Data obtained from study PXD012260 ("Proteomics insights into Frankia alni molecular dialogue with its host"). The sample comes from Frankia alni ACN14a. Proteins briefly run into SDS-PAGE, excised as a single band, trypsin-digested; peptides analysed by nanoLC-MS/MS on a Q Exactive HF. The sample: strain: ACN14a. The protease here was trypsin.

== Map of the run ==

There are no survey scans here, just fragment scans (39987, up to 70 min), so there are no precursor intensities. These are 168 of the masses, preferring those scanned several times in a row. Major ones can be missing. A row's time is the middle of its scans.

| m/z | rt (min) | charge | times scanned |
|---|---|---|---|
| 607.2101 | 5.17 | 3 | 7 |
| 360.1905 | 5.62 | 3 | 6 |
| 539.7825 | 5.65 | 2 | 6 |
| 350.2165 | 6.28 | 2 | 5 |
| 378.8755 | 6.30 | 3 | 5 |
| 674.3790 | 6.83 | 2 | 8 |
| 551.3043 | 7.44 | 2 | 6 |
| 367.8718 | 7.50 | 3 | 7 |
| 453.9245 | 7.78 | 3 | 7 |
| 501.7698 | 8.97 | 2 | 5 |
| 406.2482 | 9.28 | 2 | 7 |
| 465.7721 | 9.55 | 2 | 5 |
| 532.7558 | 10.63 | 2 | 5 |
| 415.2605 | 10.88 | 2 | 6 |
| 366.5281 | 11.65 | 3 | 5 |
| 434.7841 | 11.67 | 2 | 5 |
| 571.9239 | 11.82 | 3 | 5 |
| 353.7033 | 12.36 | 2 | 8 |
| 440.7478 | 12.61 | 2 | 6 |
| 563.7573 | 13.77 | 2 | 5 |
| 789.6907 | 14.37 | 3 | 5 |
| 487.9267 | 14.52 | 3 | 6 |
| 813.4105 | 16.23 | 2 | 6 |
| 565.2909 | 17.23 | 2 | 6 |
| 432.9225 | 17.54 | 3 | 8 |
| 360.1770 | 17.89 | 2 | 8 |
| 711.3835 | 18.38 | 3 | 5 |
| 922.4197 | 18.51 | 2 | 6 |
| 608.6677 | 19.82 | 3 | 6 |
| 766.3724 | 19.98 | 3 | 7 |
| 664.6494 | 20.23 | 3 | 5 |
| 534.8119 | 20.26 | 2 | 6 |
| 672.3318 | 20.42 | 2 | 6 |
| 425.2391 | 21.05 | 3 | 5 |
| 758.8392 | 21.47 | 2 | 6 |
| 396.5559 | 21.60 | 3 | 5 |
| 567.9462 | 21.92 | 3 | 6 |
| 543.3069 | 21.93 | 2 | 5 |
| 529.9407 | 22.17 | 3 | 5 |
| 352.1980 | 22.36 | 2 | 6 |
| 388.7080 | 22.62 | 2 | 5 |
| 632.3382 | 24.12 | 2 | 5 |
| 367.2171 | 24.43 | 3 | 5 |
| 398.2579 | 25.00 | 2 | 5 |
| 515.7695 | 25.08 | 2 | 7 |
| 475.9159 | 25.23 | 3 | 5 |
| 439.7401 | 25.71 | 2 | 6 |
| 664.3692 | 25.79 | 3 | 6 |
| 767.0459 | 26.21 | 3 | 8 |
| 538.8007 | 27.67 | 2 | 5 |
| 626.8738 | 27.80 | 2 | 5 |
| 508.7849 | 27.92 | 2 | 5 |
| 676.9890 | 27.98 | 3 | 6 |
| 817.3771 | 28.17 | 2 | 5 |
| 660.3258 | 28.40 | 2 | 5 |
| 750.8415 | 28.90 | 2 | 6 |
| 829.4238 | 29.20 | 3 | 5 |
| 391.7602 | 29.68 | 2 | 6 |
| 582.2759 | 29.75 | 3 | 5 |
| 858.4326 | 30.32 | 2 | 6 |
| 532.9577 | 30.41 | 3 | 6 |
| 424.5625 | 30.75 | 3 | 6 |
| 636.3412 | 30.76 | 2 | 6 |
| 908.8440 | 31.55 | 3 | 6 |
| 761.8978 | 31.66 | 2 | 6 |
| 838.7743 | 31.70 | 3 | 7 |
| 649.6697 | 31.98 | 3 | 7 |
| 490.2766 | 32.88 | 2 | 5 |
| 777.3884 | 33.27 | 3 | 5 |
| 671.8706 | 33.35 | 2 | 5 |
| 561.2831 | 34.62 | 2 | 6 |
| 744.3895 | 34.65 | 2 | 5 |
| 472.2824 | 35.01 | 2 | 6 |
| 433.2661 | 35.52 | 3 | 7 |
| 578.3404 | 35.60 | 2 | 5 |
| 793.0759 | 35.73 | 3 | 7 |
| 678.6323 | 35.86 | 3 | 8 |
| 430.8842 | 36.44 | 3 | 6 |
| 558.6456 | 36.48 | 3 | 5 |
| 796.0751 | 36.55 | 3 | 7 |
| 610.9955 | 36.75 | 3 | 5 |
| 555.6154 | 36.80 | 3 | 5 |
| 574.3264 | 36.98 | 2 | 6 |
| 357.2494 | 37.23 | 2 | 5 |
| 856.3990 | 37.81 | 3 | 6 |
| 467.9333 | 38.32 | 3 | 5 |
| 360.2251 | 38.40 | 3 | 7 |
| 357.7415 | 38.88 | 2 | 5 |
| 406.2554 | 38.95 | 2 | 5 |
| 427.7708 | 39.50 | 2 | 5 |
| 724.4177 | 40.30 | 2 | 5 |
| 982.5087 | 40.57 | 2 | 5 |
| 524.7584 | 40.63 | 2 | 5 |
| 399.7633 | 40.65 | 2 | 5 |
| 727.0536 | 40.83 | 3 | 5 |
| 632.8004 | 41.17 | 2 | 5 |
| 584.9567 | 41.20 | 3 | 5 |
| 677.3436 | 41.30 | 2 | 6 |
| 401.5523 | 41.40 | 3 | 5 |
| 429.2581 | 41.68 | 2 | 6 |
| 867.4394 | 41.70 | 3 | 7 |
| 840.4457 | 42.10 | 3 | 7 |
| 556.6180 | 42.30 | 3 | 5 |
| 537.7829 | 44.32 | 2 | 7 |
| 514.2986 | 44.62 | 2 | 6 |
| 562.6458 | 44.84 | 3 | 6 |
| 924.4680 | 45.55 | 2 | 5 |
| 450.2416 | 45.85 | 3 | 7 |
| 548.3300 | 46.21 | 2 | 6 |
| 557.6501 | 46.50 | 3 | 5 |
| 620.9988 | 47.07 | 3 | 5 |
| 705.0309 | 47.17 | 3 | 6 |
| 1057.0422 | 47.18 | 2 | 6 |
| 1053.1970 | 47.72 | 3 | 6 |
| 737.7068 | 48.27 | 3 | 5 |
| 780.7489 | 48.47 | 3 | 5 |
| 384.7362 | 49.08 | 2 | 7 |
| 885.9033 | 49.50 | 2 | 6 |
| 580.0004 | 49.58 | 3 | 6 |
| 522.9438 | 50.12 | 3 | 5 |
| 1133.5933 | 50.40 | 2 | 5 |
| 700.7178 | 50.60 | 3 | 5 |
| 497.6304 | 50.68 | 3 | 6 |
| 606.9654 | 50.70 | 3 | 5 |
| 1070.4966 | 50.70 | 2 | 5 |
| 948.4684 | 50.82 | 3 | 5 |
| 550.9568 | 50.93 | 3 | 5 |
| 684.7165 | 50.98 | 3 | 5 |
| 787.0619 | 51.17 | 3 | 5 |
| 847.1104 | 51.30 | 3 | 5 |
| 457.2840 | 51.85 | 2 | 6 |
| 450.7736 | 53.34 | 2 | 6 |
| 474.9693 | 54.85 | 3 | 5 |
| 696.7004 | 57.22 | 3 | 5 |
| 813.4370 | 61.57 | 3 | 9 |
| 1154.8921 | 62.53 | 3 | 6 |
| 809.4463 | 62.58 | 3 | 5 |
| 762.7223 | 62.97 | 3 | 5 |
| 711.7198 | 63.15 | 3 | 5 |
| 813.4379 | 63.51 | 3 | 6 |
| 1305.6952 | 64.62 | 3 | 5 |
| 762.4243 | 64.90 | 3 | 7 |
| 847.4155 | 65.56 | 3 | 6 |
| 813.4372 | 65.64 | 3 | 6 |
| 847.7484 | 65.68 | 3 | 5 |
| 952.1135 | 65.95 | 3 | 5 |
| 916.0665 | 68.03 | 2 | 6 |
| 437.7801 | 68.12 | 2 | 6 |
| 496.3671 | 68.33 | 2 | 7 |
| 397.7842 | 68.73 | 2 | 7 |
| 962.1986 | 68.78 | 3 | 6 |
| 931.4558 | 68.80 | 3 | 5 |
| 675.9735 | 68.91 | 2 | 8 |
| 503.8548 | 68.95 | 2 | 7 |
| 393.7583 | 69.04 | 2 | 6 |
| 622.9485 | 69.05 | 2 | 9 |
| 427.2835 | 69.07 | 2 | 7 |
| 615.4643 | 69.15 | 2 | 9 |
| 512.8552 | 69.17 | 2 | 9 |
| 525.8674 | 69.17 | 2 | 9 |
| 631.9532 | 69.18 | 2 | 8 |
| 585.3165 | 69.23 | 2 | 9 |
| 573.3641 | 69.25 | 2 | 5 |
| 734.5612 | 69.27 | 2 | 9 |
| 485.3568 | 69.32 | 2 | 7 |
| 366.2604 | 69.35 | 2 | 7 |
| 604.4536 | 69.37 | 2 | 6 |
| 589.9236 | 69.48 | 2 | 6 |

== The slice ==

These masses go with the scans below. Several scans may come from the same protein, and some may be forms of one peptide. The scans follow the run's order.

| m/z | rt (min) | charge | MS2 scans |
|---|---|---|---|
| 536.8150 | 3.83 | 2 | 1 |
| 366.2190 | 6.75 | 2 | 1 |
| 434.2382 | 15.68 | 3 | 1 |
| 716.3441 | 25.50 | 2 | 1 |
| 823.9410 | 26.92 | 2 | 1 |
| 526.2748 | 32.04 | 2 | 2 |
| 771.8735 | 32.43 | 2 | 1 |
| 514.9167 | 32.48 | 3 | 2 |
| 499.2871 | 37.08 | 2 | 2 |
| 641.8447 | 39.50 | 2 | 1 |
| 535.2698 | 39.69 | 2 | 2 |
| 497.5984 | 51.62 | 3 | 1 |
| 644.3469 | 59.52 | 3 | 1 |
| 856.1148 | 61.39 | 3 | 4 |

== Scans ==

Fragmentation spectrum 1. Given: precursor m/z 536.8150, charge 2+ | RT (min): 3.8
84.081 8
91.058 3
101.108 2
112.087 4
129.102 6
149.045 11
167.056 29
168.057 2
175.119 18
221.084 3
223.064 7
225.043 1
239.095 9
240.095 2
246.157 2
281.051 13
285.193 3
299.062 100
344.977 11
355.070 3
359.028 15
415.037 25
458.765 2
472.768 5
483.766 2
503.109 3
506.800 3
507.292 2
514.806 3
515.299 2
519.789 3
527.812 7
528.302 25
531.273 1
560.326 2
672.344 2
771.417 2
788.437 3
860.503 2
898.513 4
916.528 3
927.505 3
Sequence: KGVVEQTRR (confident)
Assigned peaks:
m/z 84.081: immonium K-NH3
m/z 101.108: a1
m/z 112.087: immonium R-NH3
m/z 175.119: y1
m/z 285.193: b3
m/z 472.768: y8^2
m/z 527.812: precursor-H2O^2
m/z 528.302: precursor-NH3^2
m/z 560.326: y4
m/z 672.344: y5-NH3
m/z 771.417: y6-NH3
m/z 788.437: y6
m/z 898.513: b8
m/z 927.505: y8-NH3

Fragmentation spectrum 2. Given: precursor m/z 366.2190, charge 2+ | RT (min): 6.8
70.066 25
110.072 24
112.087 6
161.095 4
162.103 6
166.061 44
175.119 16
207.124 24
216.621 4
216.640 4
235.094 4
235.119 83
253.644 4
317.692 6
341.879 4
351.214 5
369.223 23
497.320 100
Sequence: unknown

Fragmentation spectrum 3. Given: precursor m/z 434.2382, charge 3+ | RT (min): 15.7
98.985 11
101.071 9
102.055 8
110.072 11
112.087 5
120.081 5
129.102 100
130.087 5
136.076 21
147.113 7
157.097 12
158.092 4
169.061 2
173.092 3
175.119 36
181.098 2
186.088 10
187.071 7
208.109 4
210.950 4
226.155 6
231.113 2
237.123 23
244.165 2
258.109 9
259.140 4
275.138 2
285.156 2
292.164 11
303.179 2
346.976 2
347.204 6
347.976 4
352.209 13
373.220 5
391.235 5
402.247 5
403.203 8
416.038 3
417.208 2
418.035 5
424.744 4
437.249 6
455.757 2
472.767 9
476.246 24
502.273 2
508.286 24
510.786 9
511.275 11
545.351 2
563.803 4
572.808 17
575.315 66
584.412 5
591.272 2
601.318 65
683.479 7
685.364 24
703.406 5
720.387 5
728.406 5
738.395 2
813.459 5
Sequence: VGEAAQAETIRR (confident)
Assigned peaks:
m/z 101.071: immonium Q
m/z 102.055: immonium E
m/z 112.087: immonium R-NH3
m/z 129.102: a2
m/z 157.097: b2
m/z 158.092: y1-NH3
m/z 169.061: int(GE-H2O)
m/z 175.119: y1
m/z 187.071: int(GE)
m/z 258.109: int(GEA)
m/z 373.220: y6^2
m/z 437.249: y7^2
m/z 472.767: y8^2
m/z 508.286: y9^2
m/z 545.351: y4
m/z 572.808: y10^2
m/z 601.318: y11^2
m/z 728.406: y6-NH3

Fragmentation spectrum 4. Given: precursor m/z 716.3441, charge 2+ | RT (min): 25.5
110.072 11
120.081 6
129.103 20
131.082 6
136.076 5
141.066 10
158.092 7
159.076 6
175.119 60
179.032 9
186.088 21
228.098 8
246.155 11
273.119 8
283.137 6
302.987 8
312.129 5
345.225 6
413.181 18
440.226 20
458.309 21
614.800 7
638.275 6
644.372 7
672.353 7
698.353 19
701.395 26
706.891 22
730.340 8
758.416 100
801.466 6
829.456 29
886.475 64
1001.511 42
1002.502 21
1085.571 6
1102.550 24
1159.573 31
Sequence: GGASGTDGAGGADLVAR (confident)
Assigned peaks:
m/z 131.082: int(AS-CO)
m/z 141.066: int(AS-H2O)
m/z 158.092: a3
m/z 159.076: int(AS)
m/z 175.119: y1
m/z 186.088: b3
m/z 246.155: y2
m/z 273.119: b4
m/z 312.129: b5-H2O
m/z 345.225: y3
m/z 413.181: b6-H2O
m/z 458.309: y4
m/z 614.800: y14-H2O^2
m/z 644.372: y6
m/z 701.395: y7
m/z 758.416: y8
m/z 829.456: y9
m/z 886.475: y10
m/z 1001.511: y11
m/z 1102.550: y12
m/z 1159.573: y13

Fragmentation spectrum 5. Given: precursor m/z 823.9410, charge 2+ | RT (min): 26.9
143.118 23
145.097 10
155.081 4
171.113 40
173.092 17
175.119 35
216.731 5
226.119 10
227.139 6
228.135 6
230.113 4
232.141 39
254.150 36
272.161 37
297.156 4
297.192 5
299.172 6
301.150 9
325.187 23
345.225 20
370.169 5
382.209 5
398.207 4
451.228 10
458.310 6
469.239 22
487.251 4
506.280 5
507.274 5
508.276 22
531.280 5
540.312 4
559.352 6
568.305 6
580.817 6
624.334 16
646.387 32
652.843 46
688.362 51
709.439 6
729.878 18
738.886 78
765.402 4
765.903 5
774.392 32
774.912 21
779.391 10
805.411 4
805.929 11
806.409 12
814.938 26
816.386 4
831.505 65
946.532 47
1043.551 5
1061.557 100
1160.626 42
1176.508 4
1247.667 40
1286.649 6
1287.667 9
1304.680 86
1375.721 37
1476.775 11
Sequence: VATAGSVDDGKSTLIGR (confident)
Assigned peaks:
m/z 143.118: a2
m/z 145.097: int(AT-CO)
m/z 155.081: int(AT-H2O)
m/z 171.113: b2
m/z 173.092: int(AT)
m/z 175.119: y1
m/z 230.113: int(TAG)
m/z 232.141: y2
m/z 254.150: b3-H2O
m/z 272.161: b3
m/z 301.150: int(DGK)
m/z 325.187: b4-H2O
m/z 345.225: y3
m/z 382.209: b5-H2O
m/z 458.310: y4
m/z 469.239: b6-H2O
m/z 487.251: b6
m/z 531.280: y10^2
m/z 559.352: y5
m/z 568.305: b7-H2O
m/z 580.817: y11^2
m/z 624.334: y12^2
m/z 646.387: y6
m/z 652.843: y13^2
m/z 688.362: y14^2
m/z 729.878: y15-H2O^2
m/z 738.886: y15^2
m/z 765.402: y16-H2O^2
m/z 765.903: y16-H2O^2 M+1
m/z 814.938: precursor-H2O^2
m/z 831.505: y8
m/z 946.532: y9
m/z 1043.551: y10-H2O
m/z 1061.557: y10
m/z 1160.626: y11
m/z 1247.667: y12
m/z 1304.680: y13
m/z 1375.721: y14
m/z 1476.775: y15

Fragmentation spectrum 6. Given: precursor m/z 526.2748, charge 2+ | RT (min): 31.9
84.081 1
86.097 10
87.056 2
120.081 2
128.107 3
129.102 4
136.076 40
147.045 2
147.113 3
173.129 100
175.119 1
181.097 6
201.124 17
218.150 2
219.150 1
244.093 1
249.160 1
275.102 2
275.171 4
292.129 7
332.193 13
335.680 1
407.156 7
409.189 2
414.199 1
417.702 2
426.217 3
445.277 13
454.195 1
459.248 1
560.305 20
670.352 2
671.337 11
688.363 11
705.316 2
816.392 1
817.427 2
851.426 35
Sequence: SIYQDIGGAK (confident)
Assigned peaks:
m/z 84.081: immonium K-NH3
m/z 86.097: immonium L/I
m/z 129.102: y1-H2O
m/z 136.076: immonium Y
m/z 147.113: y1
m/z 173.129: a2
m/z 201.124: b2
m/z 218.150: y2
m/z 244.093: int(QD)
m/z 275.171: y3
m/z 292.129: int(YQ)
m/z 332.193: y4
m/z 335.680: y7-H2O^2
m/z 407.156: int(YQD)
m/z 414.199: int(QDIG)
m/z 417.702: y8-NH3^2
m/z 426.217: y8^2
m/z 445.277: y5
m/z 560.305: y6
m/z 670.352: y7-H2O
m/z 671.337: y7-NH3
m/z 688.363: y7
m/z 816.392: b8-H2O
m/z 851.426: y8

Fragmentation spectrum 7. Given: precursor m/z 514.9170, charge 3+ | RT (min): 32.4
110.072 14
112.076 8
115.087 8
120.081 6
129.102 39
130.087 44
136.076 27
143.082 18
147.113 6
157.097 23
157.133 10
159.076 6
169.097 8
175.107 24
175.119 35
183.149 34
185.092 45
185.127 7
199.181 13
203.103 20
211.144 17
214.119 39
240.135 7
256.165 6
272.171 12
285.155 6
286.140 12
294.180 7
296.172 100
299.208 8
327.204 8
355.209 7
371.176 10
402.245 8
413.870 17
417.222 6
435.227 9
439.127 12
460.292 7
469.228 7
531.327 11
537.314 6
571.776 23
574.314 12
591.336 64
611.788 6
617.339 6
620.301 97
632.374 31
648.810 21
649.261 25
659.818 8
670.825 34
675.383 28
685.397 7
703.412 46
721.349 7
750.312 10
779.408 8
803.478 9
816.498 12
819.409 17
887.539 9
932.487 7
Sequence: TTTPLC[Carbamidomethyl]YDPYRR (confident)
Assigned peaks:
m/z 136.076: immonium Y
m/z 175.107: a2
m/z 175.119: y1
m/z 183.149: int(PL-CO)
m/z 185.092: b2-H2O
m/z 203.103: b2
m/z 211.144: int(PL)
m/z 286.140: b3-H2O
m/z 296.172: y4^2
m/z 371.176: int(PLC[Carbamidomethyl])
m/z 413.870: y9^3
m/z 417.222: int(PYR)
m/z 439.127: int(C[Carbamidomethyl]YD)
m/z 571.776: y8^2
m/z 574.314: y4-NH3
m/z 591.336: y4
m/z 611.788: y9-NH3^2
m/z 620.301: y9^2
m/z 649.261: int(PLC[Carbamidomethyl]YD)
m/z 670.825: y10^2
m/z 721.349: y11^2
Apparently also in the isolation window: AAALATATALR (2+, m/z 515.31): b2 143.082, b3 214.119, b4 327.204, y5 531.327, y6 632.374, y7 703.412, y8 816.498

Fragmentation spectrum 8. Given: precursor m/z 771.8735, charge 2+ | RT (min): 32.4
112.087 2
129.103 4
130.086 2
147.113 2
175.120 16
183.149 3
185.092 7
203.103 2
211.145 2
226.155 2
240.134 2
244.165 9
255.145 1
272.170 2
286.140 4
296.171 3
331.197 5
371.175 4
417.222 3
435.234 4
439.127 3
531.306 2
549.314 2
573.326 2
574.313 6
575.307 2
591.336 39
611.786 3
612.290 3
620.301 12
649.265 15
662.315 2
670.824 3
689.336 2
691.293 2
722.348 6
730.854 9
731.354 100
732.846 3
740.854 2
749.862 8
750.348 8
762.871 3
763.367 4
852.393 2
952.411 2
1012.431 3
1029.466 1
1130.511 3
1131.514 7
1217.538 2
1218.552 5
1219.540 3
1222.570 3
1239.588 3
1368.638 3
Same neutral mass as scan 7, at another charge and at about the same time. The peaks in common include that scan's b2, y1, y4, y9^2 and y10^2.
Sequence: TTTPLC[Carbamidomethyl]YDPYRR (probable)
Assigned peaks:
m/z 112.087: immonium R-NH3
m/z 175.120: y1
m/z 185.092: b2-H2O
m/z 203.103: b2
m/z 286.140: b3-H2O
m/z 371.175: int(PLC[Carbamidomethyl])
m/z 417.222: int(PYR)
m/z 439.127: int(C[Carbamidomethyl]YD)
m/z 573.326: y4-H2O
m/z 574.313: y4-NH3
m/z 591.336: y4
m/z 611.786: y9-NH3^2
m/z 612.290: y9-NH3^2 M+1
m/z 620.301: y9^2
m/z 649.265: int(PLC[Carbamidomethyl]YD)
m/z 662.315: y10-NH3^2
m/z 670.824: y10^2
m/z 689.336: y5-NH3
m/z 762.871: precursor-H2O^2
m/z 763.367: precursor-NH3^2
m/z 852.393: y6-NH3
m/z 952.411: b8
m/z 1012.431: y7-NH3
m/z 1029.466: y7
m/z 1222.570: y9-NH3
m/z 1239.588: y9
m/z 1368.638: b11

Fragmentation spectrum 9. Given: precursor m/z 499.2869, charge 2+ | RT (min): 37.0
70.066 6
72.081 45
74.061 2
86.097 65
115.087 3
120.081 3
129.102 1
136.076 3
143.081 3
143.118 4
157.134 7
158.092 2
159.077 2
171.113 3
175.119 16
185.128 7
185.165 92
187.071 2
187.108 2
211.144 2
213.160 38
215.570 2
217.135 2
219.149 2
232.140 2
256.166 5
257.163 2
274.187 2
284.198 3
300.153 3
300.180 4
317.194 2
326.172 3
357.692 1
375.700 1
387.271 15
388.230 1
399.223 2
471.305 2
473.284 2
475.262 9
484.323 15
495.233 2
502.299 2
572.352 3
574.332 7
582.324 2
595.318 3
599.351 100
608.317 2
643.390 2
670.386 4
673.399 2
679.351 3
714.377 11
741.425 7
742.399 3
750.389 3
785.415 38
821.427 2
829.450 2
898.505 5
Sequence: VLADPDLVR (confident)
Assigned peaks:
m/z 70.066: immonium P
m/z 72.081: immonium V
m/z 86.097: immonium L/I
m/z 157.134: int(LA-CO)
m/z 158.092: y1-NH3
m/z 159.077: int(AD-CO)
m/z 175.119: y1
m/z 185.128: int(LA)
m/z 185.165: a2
m/z 187.071: int(AD)
m/z 213.160: b2
m/z 257.163: y2-NH3
m/z 274.187: y2
m/z 284.198: b3
m/z 300.180: y5^2
m/z 326.172: int(PDL)
m/z 357.692: y6^2
m/z 387.271: y3
m/z 399.223: b4
m/z 502.299: y4
m/z 582.324: y5-NH3
m/z 599.351: y5
m/z 714.377: y6
m/z 785.415: y7
m/z 898.505: y8

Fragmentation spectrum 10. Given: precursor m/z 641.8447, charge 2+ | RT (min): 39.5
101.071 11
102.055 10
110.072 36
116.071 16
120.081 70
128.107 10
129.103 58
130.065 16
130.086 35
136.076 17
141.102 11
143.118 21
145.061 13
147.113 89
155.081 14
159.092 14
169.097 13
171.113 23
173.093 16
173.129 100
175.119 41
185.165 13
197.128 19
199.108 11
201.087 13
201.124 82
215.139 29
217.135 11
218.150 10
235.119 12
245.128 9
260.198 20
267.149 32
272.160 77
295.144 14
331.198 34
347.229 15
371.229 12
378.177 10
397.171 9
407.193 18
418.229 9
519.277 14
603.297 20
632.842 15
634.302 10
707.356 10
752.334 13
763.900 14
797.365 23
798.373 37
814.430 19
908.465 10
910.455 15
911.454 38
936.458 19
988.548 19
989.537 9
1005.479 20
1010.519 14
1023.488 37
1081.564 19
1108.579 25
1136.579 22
Sequence: FFEGRDLASLK (confident)
Assigned peaks:
m/z 102.055: immonium E
m/z 120.081: immonium F
m/z 129.103: y1-H2O
m/z 130.086: y1-NH3
m/z 147.113: y1
m/z 260.198: y2
m/z 267.149: a2
m/z 295.144: b2
m/z 347.229: y3
m/z 632.842: precursor-H2O^2
m/z 752.334: b6
m/z 908.465: a8
m/z 936.458: b8
m/z 988.548: y9
m/z 1005.479: b9-H2O
m/z 1023.488: b9
m/z 1108.579: a10
m/z 1136.579: b10
Apparently also in the isolation window: SLAVIYDTSPSK (2+, m/z 640.84): b2 201.124, b3 272.160, y3 331.198, b4 371.229, y4 418.229, y5 519.277, y6 634.302, y7 797.365, y8 910.455

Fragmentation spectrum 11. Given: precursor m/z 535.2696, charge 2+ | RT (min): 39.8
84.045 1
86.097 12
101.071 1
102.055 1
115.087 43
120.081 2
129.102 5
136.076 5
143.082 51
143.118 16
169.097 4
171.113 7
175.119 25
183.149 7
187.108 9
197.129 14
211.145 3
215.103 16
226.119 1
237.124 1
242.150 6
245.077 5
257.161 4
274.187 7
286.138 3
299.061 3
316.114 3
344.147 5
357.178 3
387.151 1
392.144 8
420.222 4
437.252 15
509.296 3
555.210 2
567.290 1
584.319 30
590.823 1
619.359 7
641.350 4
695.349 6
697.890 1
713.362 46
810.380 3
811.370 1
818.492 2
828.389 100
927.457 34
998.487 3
Sequence: AAVDEFYVR (confident)
Assigned peaks:
m/z 84.045: immonium E-H2O
m/z 102.055: immonium E
m/z 115.087: a2
m/z 120.081: immonium F
m/z 136.076: immonium Y
m/z 143.082: b2
m/z 143.118: int(AV-CO)
m/z 171.113: int(AV)
m/z 175.119: y1
m/z 187.108: int(VD-CO)
m/z 215.103: int(VD)
m/z 242.150: b3
m/z 245.077: int(DE)
m/z 257.161: y2-NH3
m/z 274.187: y2
m/z 286.138: int(AVD)
m/z 344.147: int(VDE)
m/z 357.178: b4
m/z 392.144: int(DEF)
m/z 420.222: y3-NH3
m/z 437.252: y3
m/z 555.210: int(DEFY)
m/z 567.290: y4-NH3
m/z 584.319: y4
m/z 695.349: y5-H2O
m/z 713.362: y5
m/z 810.380: y6-H2O
m/z 811.370: y6-NH3
m/z 828.389: y6
m/z 927.457: y7
m/z 998.487: y8

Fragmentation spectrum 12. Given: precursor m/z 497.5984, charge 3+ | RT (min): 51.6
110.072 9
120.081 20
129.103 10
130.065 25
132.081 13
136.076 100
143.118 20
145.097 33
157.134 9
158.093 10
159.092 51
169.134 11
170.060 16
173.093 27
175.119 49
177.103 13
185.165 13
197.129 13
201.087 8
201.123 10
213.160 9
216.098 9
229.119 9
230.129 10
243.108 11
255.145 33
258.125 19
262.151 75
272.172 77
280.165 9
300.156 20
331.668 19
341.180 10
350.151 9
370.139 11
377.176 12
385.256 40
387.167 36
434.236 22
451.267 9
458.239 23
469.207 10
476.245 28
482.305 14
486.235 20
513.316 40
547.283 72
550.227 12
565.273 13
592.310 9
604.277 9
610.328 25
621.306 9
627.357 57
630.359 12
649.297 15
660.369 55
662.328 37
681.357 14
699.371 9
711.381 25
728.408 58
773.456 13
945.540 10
Sequence: unknown

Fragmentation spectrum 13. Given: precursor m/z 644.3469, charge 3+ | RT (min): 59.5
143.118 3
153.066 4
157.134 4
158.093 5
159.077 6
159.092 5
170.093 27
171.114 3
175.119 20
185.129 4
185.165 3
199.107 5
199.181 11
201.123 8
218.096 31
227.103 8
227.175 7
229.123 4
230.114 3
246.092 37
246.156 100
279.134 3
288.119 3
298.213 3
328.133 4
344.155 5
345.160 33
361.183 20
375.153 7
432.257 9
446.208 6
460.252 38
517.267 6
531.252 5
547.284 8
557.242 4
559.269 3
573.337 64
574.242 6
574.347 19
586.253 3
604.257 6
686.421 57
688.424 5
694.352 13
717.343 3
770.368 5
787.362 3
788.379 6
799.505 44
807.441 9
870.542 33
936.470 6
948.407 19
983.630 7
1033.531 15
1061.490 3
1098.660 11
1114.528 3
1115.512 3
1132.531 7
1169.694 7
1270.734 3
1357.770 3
Sequence: NMVTGASTADLALLLVDAR (confident)
Assigned peaks:
m/z 157.134: int(LA-CO)
m/z 158.093: y1-NH3
m/z 159.077: int(TG)
m/z 175.119: y1
m/z 185.129: int(LA)
m/z 199.181: int(LL-CO)
m/z 201.123: int(VT)
m/z 218.096: a2
m/z 227.175: int(LL)
m/z 230.114: int(TGA)
m/z 246.092: b2
m/z 246.156: y2
m/z 288.119: int(TAD)
m/z 298.213: int(LAL)
m/z 328.133: b3-NH3
m/z 344.155: y3-NH3
m/z 345.160: b3
m/z 361.183: y3
m/z 375.153: int(STAD)
m/z 446.208: b4
m/z 460.252: y4
m/z 557.242: b6-NH3
m/z 573.337: y5
m/z 686.421: y6
m/z 799.505: y7
m/z 870.542: y8
m/z 948.407: b10
m/z 983.630: y9
m/z 1061.490: b11
m/z 1098.660: y10
m/z 1114.528: b12-H2O
m/z 1115.512: b12-NH3
m/z 1132.531: b12
m/z 1169.694: y11
m/z 1270.734: y12
m/z 1357.770: y13
Apparently also in the isolation window: VAWTAEELPELFDSAVR (3+, m/z 645.00): b2 171.114, y4 432.257, y5 547.284, y6 694.352, b7 787.362, y7 807.441, y9 1033.531

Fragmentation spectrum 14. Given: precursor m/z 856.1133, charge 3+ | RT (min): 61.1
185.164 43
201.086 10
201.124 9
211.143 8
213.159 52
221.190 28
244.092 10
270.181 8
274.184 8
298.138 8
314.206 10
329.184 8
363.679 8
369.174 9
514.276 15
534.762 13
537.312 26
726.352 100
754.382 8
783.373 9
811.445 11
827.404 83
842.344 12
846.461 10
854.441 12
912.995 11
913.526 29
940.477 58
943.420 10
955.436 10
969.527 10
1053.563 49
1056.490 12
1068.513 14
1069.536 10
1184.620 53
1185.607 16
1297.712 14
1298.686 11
Sequence: no reliable match
Several fragments fit a peptide of similar m/z: VLTPAEASAEADIIMLLTPDTTHR (3+, m/z 855.78): b2 213.159, b3 314.206, y4 514.276, y6 726.352, y7 827.404, y9 1053.563

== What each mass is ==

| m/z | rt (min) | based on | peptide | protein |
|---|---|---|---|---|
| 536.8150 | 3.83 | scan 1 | KGVVEQTRR | cysN |
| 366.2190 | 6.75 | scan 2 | unlabelled | - |
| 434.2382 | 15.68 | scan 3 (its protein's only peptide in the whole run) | VGEAAQAETIRR | relA1 (rests on one peptide) |
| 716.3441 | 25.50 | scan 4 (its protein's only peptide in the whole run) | GGASGTDGAGGADLVAR | bioA (rests on one peptide) |
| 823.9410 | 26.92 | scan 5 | VATAGSVDDGKSTLIGR | cysN |
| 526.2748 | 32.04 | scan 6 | SIYQDIGGAK | glbN |
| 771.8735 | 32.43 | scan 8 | TTTPLC[Carbamidomethyl]YDPYRR | cysN |
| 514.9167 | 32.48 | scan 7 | TTTPLC[Carbamidomethyl]YDPYRR | cysN |
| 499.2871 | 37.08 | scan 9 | VLADPDLVR | glbN |
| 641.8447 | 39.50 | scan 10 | FFEGRDLASLK | glbN |
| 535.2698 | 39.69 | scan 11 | AAVDEFYVR | glbN |
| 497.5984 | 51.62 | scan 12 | unlabelled | - |
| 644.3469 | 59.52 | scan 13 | NMVTGASTADLALLLVDAR | cysN |
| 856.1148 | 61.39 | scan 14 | unlabelled | - |

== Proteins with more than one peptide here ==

- Scans 1, 5, 7, 8 and 13: 4 peptides of sulfate adenylyltransferase (cysN, Q0RNX8). These scans cover residues 7-23, 98-125 and 379-390 of its 414 residues.
- Scans 6, 9, 10 and 11: 4 peptides of Group 1 truncated hemoglobin (glbN, Q0RMX2). These scans cover residues 2-11 and 15-43 of its 118 residues.